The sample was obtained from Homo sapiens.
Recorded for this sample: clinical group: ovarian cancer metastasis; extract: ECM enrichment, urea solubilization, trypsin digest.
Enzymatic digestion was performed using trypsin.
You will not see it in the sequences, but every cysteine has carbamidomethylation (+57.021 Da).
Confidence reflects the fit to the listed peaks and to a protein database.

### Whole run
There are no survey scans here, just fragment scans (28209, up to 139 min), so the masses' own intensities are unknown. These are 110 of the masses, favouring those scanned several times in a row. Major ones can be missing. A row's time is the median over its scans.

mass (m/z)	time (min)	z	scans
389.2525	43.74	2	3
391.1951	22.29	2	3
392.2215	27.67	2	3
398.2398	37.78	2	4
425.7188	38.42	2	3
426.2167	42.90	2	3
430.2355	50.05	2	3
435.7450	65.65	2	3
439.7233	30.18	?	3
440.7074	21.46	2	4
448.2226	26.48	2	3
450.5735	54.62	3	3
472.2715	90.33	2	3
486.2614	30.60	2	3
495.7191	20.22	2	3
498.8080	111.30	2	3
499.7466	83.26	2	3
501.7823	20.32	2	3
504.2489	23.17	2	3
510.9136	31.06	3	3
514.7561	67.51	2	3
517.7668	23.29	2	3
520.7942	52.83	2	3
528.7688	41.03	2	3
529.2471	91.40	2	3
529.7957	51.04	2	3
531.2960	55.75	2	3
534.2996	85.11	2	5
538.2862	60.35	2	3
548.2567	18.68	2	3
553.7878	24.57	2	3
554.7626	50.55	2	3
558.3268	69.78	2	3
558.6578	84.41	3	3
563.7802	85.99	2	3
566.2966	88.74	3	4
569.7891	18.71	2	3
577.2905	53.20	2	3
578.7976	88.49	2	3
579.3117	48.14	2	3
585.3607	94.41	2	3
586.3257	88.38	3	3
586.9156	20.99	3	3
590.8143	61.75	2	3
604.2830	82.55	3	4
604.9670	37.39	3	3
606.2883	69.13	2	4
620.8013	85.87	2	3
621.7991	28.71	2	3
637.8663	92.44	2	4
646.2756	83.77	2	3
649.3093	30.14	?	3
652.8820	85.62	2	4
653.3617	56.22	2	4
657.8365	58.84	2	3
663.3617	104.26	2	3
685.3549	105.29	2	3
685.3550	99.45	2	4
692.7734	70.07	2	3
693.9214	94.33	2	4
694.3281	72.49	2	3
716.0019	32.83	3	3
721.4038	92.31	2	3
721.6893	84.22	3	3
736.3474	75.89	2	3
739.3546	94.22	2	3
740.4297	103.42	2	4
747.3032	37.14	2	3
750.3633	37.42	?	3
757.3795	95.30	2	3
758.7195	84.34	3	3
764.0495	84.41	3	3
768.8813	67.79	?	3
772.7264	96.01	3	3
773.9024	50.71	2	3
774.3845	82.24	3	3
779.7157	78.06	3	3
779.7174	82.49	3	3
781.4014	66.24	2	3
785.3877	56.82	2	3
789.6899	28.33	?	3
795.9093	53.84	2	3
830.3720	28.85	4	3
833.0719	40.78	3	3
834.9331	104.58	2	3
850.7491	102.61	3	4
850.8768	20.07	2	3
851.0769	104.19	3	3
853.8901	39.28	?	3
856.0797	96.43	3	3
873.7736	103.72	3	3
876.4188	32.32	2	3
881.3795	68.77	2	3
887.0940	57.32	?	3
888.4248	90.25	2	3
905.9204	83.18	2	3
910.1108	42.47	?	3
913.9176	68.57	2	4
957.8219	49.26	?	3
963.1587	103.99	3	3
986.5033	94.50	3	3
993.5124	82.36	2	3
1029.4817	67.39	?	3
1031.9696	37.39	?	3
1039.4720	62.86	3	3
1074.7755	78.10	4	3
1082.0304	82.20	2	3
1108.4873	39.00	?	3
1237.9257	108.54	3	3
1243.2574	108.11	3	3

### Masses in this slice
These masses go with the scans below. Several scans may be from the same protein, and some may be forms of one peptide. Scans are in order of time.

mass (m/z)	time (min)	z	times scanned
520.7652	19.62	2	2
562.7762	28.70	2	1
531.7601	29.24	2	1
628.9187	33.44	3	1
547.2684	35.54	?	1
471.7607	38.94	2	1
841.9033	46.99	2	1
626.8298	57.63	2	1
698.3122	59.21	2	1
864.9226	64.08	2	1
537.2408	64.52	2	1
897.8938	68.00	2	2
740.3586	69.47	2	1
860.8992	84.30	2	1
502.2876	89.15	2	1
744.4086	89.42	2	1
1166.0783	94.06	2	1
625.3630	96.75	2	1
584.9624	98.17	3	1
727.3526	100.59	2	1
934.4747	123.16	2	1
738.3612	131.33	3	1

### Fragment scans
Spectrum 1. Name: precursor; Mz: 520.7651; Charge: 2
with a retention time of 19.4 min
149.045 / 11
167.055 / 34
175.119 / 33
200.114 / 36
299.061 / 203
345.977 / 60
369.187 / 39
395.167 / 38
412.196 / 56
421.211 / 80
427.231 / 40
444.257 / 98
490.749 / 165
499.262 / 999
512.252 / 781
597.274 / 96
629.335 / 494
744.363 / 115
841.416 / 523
Matched peaks:
mz,ion
512.252,precursor-NH3^2
841.416,y8
629.335,y6
744.363,y7
444.257,y4
597.274,b5
421.211,y8^2
412.196,b3
427.231,y4-NH3
395.167,b3-NH3
200.114,b1
175.119,y1
Assignment: [Carbamyl]-RPDGQPATR 90%

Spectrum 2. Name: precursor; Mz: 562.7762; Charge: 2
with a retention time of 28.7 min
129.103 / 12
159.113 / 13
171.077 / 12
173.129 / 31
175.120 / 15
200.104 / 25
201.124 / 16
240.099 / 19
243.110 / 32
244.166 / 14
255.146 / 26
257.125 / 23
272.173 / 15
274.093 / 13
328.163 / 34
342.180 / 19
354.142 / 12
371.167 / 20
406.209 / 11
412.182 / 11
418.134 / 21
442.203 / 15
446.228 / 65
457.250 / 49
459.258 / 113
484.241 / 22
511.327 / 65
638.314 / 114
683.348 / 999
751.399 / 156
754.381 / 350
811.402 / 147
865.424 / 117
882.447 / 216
Matched peaks:
mz,ion
683.348,y6
754.381,y7
882.447,y8
865.424,y8-NH3
457.250,y4
328.163,internal-QQA
243.110,b2
255.146,y2-NH3
200.104,internal-QA
257.125,internal-QQ
371.167,b3
342.180,y6^2
442.203,b4
175.120,y1
272.173,y2
354.142,b3-NH3
412.182,internal-PEGQ
Assignment: [Carbamyl]-AQQAPEGQPR 85%

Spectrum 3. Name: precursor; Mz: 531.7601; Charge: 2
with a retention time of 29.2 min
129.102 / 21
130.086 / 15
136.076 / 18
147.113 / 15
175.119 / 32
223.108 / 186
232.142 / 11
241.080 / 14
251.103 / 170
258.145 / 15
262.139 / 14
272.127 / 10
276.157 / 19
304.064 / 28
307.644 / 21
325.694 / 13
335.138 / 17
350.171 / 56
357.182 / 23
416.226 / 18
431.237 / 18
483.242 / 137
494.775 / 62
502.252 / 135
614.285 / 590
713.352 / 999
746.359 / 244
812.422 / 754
Matched peaks:
mz,ion
713.352,y6
812.422,y7
614.285,y5
223.108,a2
251.103,b2
483.242,y4
350.171,b3
175.119,y1
357.182,y6^2
307.644,y5^2
136.076,Y immonium
232.142,y2
Assignment: SYVVMNHGR 99%

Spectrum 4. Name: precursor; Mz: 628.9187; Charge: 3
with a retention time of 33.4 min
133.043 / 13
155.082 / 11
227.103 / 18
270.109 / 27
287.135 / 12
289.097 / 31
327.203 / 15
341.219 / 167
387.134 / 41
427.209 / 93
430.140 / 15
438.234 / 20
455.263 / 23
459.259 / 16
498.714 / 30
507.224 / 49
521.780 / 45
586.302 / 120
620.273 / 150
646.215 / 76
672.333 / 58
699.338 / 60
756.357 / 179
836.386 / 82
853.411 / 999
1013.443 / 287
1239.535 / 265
Matched peaks:
mz,ion
853.411,y7
1013.443,y8
1239.535,y10
756.357,y6
620.273,y10^2
427.209,y7^2
836.386,y7-NH3
646.215,b6
699.338,y5
507.224,y8^2
387.134,internal-PEC
498.714,y8-NH3^2
270.109,b3
227.103,internal-EP
430.140,b4
133.043,C(cam) immonium
155.082,b2
Assignment: GPN[Deamidated]CSEPECPGNCHLR 98%

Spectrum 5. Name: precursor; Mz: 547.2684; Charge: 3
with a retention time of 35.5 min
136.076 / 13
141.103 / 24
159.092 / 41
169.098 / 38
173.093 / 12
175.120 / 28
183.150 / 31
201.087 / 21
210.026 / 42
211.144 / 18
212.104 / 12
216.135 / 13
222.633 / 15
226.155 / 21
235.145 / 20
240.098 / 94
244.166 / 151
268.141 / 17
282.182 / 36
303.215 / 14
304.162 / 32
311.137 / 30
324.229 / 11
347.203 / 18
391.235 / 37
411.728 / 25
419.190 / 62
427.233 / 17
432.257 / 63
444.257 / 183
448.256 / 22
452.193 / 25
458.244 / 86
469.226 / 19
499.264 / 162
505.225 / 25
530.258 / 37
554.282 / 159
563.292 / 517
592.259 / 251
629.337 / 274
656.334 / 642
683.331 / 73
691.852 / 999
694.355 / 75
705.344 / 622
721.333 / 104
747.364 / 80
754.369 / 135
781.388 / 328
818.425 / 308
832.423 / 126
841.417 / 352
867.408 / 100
Compared with scan 1, the neutral mass is about 599.27 Da heavier. Shared peaks include that scan's y1, y4, y6 and y8.
Matched peaks:
mz,ion
691.852,y12^2
656.334,y11^2
563.292,y10^2
841.417,y8
629.337,y6
444.257,y4
499.264,y9^2
554.282,y10-H2O^2
240.098,b2-H2O
747.364,y13-NH3^2
683.331,y12-NH3^2
159.092,W immonium
169.098,internal-PA
311.137,b3-H2O
175.120,y1
141.103,internal-PA-CO
347.203,y3
427.233,y4-NH3
222.633,y4^2
173.093,internal-AT
Assignment: EQAWQRPDGQPATR 99%

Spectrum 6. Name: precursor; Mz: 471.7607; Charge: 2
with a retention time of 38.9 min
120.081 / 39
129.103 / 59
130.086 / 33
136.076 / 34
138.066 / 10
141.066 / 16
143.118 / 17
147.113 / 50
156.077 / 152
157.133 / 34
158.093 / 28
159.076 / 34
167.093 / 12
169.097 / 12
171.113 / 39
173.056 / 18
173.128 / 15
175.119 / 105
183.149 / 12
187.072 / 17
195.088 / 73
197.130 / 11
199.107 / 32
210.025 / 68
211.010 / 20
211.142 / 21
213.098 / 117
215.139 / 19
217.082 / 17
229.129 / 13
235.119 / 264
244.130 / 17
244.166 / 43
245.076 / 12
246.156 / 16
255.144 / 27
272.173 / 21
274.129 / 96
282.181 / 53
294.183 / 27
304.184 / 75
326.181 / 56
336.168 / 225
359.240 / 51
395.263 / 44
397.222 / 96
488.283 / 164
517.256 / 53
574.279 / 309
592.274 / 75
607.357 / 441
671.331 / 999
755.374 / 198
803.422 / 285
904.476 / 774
Matched peaks:
mz,ion
607.357,y6
235.119,b2
336.168,b3
156.077,y1
213.098,y2
397.222,y4
304.184,y6^2
195.088,y2-H2O
326.181,y3
282.181,internal-PLA
395.263,internal-PLAL
138.066,y1-H2O
Assignment: HPTPLALGH 99%

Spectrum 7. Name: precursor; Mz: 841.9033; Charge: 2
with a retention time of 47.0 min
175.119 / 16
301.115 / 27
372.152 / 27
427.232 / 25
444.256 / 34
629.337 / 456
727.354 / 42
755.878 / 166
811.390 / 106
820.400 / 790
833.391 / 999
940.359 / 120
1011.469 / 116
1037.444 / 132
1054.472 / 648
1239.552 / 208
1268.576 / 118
Matched peaks:
mz,ion
833.391,precursor-NH3^2
1054.472,b8
629.337,y6
1239.552,b10
755.878,y13^2
1037.444,b8-NH3
444.256,y4
372.152,b3
301.115,b2
427.232,y4-NH3
175.119,y1
Assignment: [Carbamyl]-EQAWQRPDGQPATR 40%

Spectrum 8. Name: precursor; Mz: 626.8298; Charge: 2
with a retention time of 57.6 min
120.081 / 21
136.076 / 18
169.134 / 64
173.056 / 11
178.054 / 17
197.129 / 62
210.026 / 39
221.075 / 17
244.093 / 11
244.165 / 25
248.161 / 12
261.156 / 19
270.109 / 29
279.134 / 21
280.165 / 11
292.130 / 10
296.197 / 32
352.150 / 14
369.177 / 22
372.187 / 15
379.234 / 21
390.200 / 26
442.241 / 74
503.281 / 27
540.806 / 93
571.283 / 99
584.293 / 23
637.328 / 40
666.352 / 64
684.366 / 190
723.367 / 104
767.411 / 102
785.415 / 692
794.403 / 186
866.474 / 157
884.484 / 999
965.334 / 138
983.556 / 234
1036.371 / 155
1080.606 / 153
Matched peaks:
mz,ion
884.484,y8
785.415,y7
983.556,y9
684.366,y6
866.474,y8-H2O
1080.606,y10
767.411,y7-H2O
571.283,y5
540.806,y10^2
442.241,y4
666.352,y6-H2O
169.134,internal-PV-CO
197.129,internal-PV
296.197,internal-PVV
270.109,b2
369.177,b3
248.161,y2
173.056,b1
Assignment: [Carbamyl]-EPVVTLEGHTK 90%

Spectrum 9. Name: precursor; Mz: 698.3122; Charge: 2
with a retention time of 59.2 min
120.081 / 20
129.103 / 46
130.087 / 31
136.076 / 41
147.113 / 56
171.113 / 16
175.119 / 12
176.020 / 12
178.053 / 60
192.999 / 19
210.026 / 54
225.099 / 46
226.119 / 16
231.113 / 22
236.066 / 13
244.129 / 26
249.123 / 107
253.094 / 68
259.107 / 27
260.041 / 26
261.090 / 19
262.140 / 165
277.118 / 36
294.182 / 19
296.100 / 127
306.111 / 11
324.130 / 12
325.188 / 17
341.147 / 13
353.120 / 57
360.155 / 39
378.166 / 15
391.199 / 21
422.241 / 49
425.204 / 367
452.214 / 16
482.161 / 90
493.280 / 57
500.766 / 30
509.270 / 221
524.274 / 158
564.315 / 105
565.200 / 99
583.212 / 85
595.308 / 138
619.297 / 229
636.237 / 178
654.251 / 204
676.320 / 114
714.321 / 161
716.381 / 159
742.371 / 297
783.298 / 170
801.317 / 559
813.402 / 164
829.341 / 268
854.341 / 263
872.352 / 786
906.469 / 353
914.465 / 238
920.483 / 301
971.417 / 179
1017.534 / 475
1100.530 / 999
Matched peaks:
mz,ion
1100.530,y10
872.352,b8
801.317,b7
425.204,y3
742.371,y6
854.341,b8-H2O
914.465,y8
619.297,y11^2
654.251,b6
971.417,b9
636.237,b6-H2O
783.298,b7-H2O
262.140,y2
524.274,y4
595.308,y5
296.100,b2
565.200,b5-H2O
482.161,b4
583.212,b5
353.120,b3
147.113,y1
129.103,y1-H2O
136.076,Y immonium
130.087,y1-NH3
244.129,y2-H2O
391.199,internal-TAFA
120.081,F immonium
171.113,internal-AV
378.166,internal-VYD
324.130,internal-HGE
Assignment: [Carbamyl]-DHGETAFAVYDK 90%

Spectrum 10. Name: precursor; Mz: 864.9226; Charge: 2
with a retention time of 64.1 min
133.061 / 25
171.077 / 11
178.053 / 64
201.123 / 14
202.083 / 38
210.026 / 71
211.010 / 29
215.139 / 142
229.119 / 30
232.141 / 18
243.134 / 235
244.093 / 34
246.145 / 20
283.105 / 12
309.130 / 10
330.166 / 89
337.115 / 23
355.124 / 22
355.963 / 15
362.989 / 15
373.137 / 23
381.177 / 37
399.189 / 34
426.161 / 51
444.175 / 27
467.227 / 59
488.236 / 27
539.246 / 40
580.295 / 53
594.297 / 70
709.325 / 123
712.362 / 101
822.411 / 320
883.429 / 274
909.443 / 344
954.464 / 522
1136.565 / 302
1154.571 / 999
Matched peaks:
mz,ion
1154.571,y11
954.464,y9
1136.565,y11-H2O
883.429,y8
243.134,b2
215.139,a2
712.362,y6
330.166,b3
467.227,internal-HTLD
399.189,b4-H2O
229.119,y2-NH3
133.061,y1
246.145,y2
201.123,internal-SL
309.130,internal-NGH
Assignment: IESSSASLANGHTLDLN 99%

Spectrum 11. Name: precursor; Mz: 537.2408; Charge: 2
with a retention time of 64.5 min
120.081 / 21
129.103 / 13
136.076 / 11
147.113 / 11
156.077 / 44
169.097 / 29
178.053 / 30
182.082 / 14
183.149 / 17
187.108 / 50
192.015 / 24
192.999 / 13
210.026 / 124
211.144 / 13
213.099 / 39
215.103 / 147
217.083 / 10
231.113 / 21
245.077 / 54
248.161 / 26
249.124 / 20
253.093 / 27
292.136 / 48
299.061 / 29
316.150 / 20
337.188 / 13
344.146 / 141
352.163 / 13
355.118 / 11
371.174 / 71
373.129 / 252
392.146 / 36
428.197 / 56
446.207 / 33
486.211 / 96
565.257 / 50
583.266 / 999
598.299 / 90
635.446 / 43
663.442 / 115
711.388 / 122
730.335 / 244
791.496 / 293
Matched peaks:
mz,ion
583.266,y5
373.129,y3
730.335,y6
215.103,b2
344.146,b3
486.211,y4
371.174,internal-PLC
428.197,internal-PLCG
245.077,internal-DE
187.108,a2
292.136,y5^2
156.077,y1
213.099,y2
392.146,internal-DEF
120.081,F immonium
316.150,a3
183.149,internal-PL-CO
211.144,internal-PL
355.118,y3-H2O
217.083,internal-DE-CO
Assignment: VDEFPLCGH 99%

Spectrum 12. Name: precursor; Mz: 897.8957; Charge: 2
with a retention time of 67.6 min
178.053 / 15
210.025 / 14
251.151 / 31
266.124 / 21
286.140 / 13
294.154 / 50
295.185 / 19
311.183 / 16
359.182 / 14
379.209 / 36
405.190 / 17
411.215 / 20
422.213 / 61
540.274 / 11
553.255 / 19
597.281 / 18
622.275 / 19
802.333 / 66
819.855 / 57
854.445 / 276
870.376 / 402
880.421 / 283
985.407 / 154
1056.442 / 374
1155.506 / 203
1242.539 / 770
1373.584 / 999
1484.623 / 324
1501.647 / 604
Matched peaks:
mz,ion
1373.584,y12
1242.539,y11
1501.647,y13
870.376,y7
1056.442,y9
1484.623,y13-NH3
1155.506,y10
985.407,y8
802.333,b14-NH3^2
422.213,b3
819.855,y14^2
294.154,b2
266.124,internal-HQ
553.255,b4
622.275,b5-H2O
597.281,y4
405.190,b3-NH3
286.140,internal-VAD
Assignment: [Carbamyl]-LHQMSVADSGEYVCR 85%

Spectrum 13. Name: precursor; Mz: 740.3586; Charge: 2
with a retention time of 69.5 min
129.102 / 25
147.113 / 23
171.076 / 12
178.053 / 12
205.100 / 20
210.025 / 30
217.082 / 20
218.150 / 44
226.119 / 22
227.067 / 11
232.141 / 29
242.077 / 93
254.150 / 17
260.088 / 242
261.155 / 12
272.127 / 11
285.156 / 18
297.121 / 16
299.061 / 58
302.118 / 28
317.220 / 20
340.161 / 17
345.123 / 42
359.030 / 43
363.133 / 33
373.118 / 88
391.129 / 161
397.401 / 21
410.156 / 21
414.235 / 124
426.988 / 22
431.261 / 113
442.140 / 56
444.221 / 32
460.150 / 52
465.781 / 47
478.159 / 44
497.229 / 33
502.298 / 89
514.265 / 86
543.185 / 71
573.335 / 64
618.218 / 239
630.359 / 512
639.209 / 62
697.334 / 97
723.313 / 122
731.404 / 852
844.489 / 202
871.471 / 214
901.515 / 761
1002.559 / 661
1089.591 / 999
Matched peaks:
mz,ion
1089.591,y12
731.404,y8
901.515,y10
1002.559,y11
630.359,y7
260.088,b2
618.218,b6-H2O
844.489,y9
391.129,b3
414.235,y4-NH3
431.261,y4
242.077,b2-H2O
502.298,y5
373.118,b3-H2O
573.335,y6
460.150,b4-H2O
478.159,b4
218.150,y2
363.133,a3
129.102,y1-H2O
147.113,y1
317.220,y3
285.156,internal-ANV
Assignment: [Carbamyl]-DTMSTGLTGAANVAK 85%

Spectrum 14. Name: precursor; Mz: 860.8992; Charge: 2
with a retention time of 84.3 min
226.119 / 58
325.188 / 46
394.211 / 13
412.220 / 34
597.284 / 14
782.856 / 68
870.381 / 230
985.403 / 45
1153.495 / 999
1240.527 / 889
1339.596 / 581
Matched peaks:
mz,ion
1153.495,y10
1240.527,y11
1339.596,y12
870.381,y7
782.856,y14^2
226.119,internal-PQ
325.188,internal-PQV
985.403,y8
412.220,internal-PQVS
597.284,y4
Assignment: [Carbamyl]-LPQVSPADSGEYVCR 85%

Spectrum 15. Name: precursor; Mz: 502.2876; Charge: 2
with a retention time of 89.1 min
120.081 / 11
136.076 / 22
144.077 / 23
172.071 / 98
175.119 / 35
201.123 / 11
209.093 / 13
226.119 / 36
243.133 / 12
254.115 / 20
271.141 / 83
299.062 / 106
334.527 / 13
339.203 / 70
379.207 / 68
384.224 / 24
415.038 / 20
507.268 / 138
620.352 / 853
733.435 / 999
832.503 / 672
Matched peaks:
mz,ion
733.435,y6
620.352,y5
832.503,y7
507.268,y4
172.071,b1
271.141,b2
379.207,y3
175.119,y1
384.224,b3
144.077,a1
254.115,b2-NH3
120.081,F immonium
Assignment: [Carbamyl]-QVIIQGFR 85%

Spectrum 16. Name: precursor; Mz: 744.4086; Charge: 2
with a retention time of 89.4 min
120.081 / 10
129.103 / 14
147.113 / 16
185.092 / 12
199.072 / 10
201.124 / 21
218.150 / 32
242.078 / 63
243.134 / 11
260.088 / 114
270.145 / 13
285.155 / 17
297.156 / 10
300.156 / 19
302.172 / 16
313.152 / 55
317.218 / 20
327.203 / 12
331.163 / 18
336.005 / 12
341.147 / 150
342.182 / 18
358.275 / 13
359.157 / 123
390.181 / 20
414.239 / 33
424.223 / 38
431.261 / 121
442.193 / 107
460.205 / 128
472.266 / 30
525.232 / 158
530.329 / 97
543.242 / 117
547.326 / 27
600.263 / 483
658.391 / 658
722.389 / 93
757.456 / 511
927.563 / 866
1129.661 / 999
Matched peaks:
mz,ion
1129.661,y12
927.563,y10
658.391,y7
757.456,y8
600.263,b6-H2O
341.147,b3-H2O
460.205,b4
359.157,b3
431.261,y4
543.242,b5-H2O
260.088,b2
442.193,b4-H2O
530.329,y5
242.078,b2-H2O
414.239,y4-NH3
218.150,y2
201.124,y2-NH3
317.218,y3
331.163,a3
285.155,internal-AVN
302.172,internal-TVT
147.113,y1
129.103,y1-H2O
327.203,internal-GLVG
Assignment: [Carbamyl]-DTVTTGLVGAVNVAK 90%

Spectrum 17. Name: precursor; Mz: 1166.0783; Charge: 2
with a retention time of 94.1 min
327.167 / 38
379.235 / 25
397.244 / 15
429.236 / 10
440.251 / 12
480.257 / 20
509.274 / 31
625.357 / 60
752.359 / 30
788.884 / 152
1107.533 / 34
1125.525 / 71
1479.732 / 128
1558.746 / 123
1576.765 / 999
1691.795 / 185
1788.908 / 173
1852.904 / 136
Matched peaks:
mz,ion
1576.765,y15
1691.795,y16
788.884,y15^2
1558.746,y15-H2O
625.357,internal-PVISID
327.167,b3
509.274,b5-H2O
752.359,y7
397.244,internal-PVIS
440.251,b4
429.236,internal-ISID
Assignment: [Carbamyl]-SPVISIDPPSSTVQQGQDASFK 35%

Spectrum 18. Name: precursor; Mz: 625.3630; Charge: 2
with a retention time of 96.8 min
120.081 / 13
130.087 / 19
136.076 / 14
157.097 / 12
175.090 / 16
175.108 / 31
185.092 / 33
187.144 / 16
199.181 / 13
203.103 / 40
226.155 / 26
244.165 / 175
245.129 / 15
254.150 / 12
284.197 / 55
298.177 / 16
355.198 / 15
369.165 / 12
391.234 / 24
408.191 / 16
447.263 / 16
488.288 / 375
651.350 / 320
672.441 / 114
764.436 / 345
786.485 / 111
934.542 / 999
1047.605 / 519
Matched peaks:
mz,ion
934.542,y8
488.288,y4
764.436,y6
651.350,y5
244.165,y2
284.197,internal-IGL
203.103,b2
185.092,b2-H2O
175.108,a2
226.155,y2-H2O
391.234,y3
130.087,y1-NH3
447.263,internal-GLLY
408.191,internal-YPF
298.177,b3-H2O
245.129,internal-PF
355.198,b4-H2O
136.076,Y immonium
120.081,F immonium
Assignment: TTIGLLYPFPK 99%

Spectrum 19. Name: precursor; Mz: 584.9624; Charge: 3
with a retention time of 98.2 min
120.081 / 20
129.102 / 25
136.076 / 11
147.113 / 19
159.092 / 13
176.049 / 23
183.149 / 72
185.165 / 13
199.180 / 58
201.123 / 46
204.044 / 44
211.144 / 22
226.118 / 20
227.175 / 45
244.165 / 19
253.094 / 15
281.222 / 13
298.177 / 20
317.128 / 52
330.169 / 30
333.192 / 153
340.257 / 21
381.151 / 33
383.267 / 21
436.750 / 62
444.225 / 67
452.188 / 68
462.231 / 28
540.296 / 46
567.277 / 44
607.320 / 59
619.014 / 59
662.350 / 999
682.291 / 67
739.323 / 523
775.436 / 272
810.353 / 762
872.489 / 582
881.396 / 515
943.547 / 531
Matched peaks:
mz,ion
662.350,y5
810.353,b7
872.489,y7
739.323,b6
881.396,b8
775.436,y6
333.192,y2
183.149,internal-PI-CO
682.291,b5
444.225,y3-H2O
436.750,y7^2
199.180,internal-LI-CO
317.128,b2
201.123,internal-IS
227.175,internal-LI
204.044,b1
567.277,b4
381.151,internal-HDGA
330.169,internal-SLE
462.231,y3
129.102,y1-H2O
176.049,a1
211.144,internal-PI
298.177,internal-PIS
147.113,y1
253.094,internal-HD
159.092,W immonium
Assignment: [Carbamyl]-CLIHDGAAPISLEWK 90%

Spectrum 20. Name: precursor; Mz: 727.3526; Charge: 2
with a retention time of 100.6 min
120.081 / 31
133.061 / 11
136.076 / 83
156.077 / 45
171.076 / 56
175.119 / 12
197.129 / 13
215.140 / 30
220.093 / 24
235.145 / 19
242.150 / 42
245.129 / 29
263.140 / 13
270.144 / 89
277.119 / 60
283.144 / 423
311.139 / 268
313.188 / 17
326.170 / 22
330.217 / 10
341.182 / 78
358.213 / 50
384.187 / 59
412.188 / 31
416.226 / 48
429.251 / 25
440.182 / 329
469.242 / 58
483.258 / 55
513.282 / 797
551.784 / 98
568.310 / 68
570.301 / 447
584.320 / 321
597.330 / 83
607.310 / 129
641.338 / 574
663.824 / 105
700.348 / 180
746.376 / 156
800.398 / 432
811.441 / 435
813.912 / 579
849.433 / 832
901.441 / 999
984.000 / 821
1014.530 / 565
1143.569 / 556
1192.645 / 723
Matched peaks:
mz,ion
901.441,y8
513.282,y4
1014.530,y9
1143.569,y10
800.398,y7
283.144,a2
440.182,b3
584.320,y5
311.139,b2
136.076,Y immonium
277.119,internal-FE
358.213,internal-PFL
416.226,y3
156.077,y1
120.081,F immonium
412.188,a3
215.140,internal-IT
245.129,internal-PF
429.251,internal-APFL
197.129,internal-IT-H2O
Assignment: YFEITSEAPFLH 99%

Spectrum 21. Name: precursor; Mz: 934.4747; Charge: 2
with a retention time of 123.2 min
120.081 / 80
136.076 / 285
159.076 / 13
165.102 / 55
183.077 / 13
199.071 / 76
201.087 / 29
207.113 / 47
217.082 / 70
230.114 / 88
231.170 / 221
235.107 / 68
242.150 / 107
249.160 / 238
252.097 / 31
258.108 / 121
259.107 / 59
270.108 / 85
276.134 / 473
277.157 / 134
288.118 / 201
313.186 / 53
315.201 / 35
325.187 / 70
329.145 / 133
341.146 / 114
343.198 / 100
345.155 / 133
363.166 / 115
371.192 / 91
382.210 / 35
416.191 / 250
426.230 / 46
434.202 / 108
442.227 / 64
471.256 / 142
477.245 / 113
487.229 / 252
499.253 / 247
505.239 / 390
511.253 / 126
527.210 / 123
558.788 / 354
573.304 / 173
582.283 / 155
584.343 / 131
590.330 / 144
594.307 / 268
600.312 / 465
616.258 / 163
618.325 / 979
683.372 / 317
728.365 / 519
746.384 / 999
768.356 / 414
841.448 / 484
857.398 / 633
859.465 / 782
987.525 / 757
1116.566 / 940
Matched peaks:
mz,ion
746.384,b8
618.325,b6
1116.566,b11
859.465,b9
987.525,b10
728.365,b8-H2O
841.448,b9-H2O
276.134,b2
600.312,b6-H2O
505.239,b5
136.076,Y immonium
594.307,y5
487.229,b5-H2O
416.191,b4-H2O
231.170,y2
288.118,internal-EAS
590.330,a6
329.145,internal-QEA
345.155,b3-H2O
258.108,internal-QE
363.166,b3
477.245,a5
434.202,b4
242.150,internal-LQ
343.198,internal-SAAI
371.192,internal-LQE
230.114,internal-SAA
270.108,internal-EAS-H2O
120.081,F immonium
199.071,internal-SE-H2O
217.082,internal-SE
235.107,internal-AY
442.227,internal-ALQE
259.107,b2-NH3
313.186,internal-ALQ
207.113,internal-AY-CO
201.087,internal-EA
159.076,internal-SA
183.077,internal-EA-H2O
Assignment: FQSAAIGALQEASEAYLV 99%

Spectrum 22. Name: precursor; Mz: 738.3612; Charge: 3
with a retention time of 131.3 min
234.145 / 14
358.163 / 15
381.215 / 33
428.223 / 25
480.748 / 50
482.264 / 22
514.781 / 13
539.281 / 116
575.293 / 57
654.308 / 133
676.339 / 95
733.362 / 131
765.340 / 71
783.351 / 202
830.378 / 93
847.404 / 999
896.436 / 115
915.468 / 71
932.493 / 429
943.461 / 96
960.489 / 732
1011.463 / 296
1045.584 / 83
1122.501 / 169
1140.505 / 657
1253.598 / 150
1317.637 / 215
Matched peaks:
mz,ion
847.404,b7
960.489,b8
1140.505,y10
932.493,a8
1011.463,y9
1317.637,b11
783.351,y7
1122.501,y10-H2O
1253.598,y11
654.308,y6
733.362,b6
539.281,y5
896.436,y8
943.461,b8-NH3
676.339,b5
830.378,b7-NH3
765.340,y7-H2O
575.293,b4
480.748,b8^2
381.215,y3
428.223,b3
482.264,y4
358.163,internal-IED
234.145,y2
Assignment: [Carbamyl]-RLDFTGNLIEDIEDGTFSK 85%

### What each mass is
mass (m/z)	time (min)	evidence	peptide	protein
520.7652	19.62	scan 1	[Carbamyl]-RPDGQPATR	HSPG2
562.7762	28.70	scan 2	[Carbamyl]-AQQAPEGQPR	PLIN4
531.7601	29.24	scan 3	SYVVMNHGR	NID1
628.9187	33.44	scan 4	GPN[Deamidated]CSEPECPGNCHLR	TNC
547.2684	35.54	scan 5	EQAWQRPDGQPATR	HSPG2
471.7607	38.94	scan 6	HPTPLALGH	HSPG2
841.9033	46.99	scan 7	[Carbamyl]-EQAWQRPDGQPATR (only a guess)	HSPG2, if the peptide is right
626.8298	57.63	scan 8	[Carbamyl]-EPVVTLEGHTK	CORO1A
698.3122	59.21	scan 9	[Carbamyl]-DHGETAFAVYDK	TNC
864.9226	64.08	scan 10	IESSSASLANGHTLDLN	HSPG2
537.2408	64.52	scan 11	VDEFPLCGH	RPL10
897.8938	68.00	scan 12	[Carbamyl]-LHQMSVADSGEYVCR	HSPG2
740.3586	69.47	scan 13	[Carbamyl]-DTMSTGLTGAANVAK	PLIN4
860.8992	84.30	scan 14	[Carbamyl]-LPQVSPADSGEYVCR	HSPG2
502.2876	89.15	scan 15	[Carbamyl]-QVIIQGFR	SMC3
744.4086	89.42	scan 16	[Carbamyl]-DTVTTGLVGAVNVAK	PLIN4
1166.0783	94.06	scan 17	[Carbamyl]-SPVISIDPPSSTVQQGQDASFK (only a guess)	HSPG2, if the peptide is right
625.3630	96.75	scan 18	TTIGLLYPFPK	TNC
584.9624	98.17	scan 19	[Carbamyl]-CLIHDGAAPISLEWK	HSPG2
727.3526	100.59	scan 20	YFEITSEAPFLH	CORO1A
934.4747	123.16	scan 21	FQSAAIGALQEASEAYLV	H3-3A (or a close relative)
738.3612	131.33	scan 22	[Carbamyl]-RLDFTGNLIEDIEDGTFSK	OGN

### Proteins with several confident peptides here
- Scans 1, 5, 6, 10, 12, 14 and 19: 7 peptides of Basement membrane-specific heparan sulfate proteoglycan core protein (HSPG2, P98160). These scans cover residues 1061-1074, 2104-2118, 2538-2554, 2683-2697, 3043-3057 and 3748-3756 of its 4391 residues. Scans 7 and 17 may belong here too.
- Scans 2, 13 and 16: 3 peptides of Perilipin-4 (PLIN4, Q96Q06). These scans cover residues 401-415, 599-613 and 1238-1247 of its 1371 residues.
- Scans 4, 9 and 18: 3 peptides of Tenascin (TNC, P24821). These scans cover residues 182-197, 1972-1982 and 2078-2089 of its 2201 residues.
- Scans 8 and 20: 2 peptides of Coronin-1A (CORO1A, P31146). These scans cover residues 122-132 and 294-305 of its 461 residues.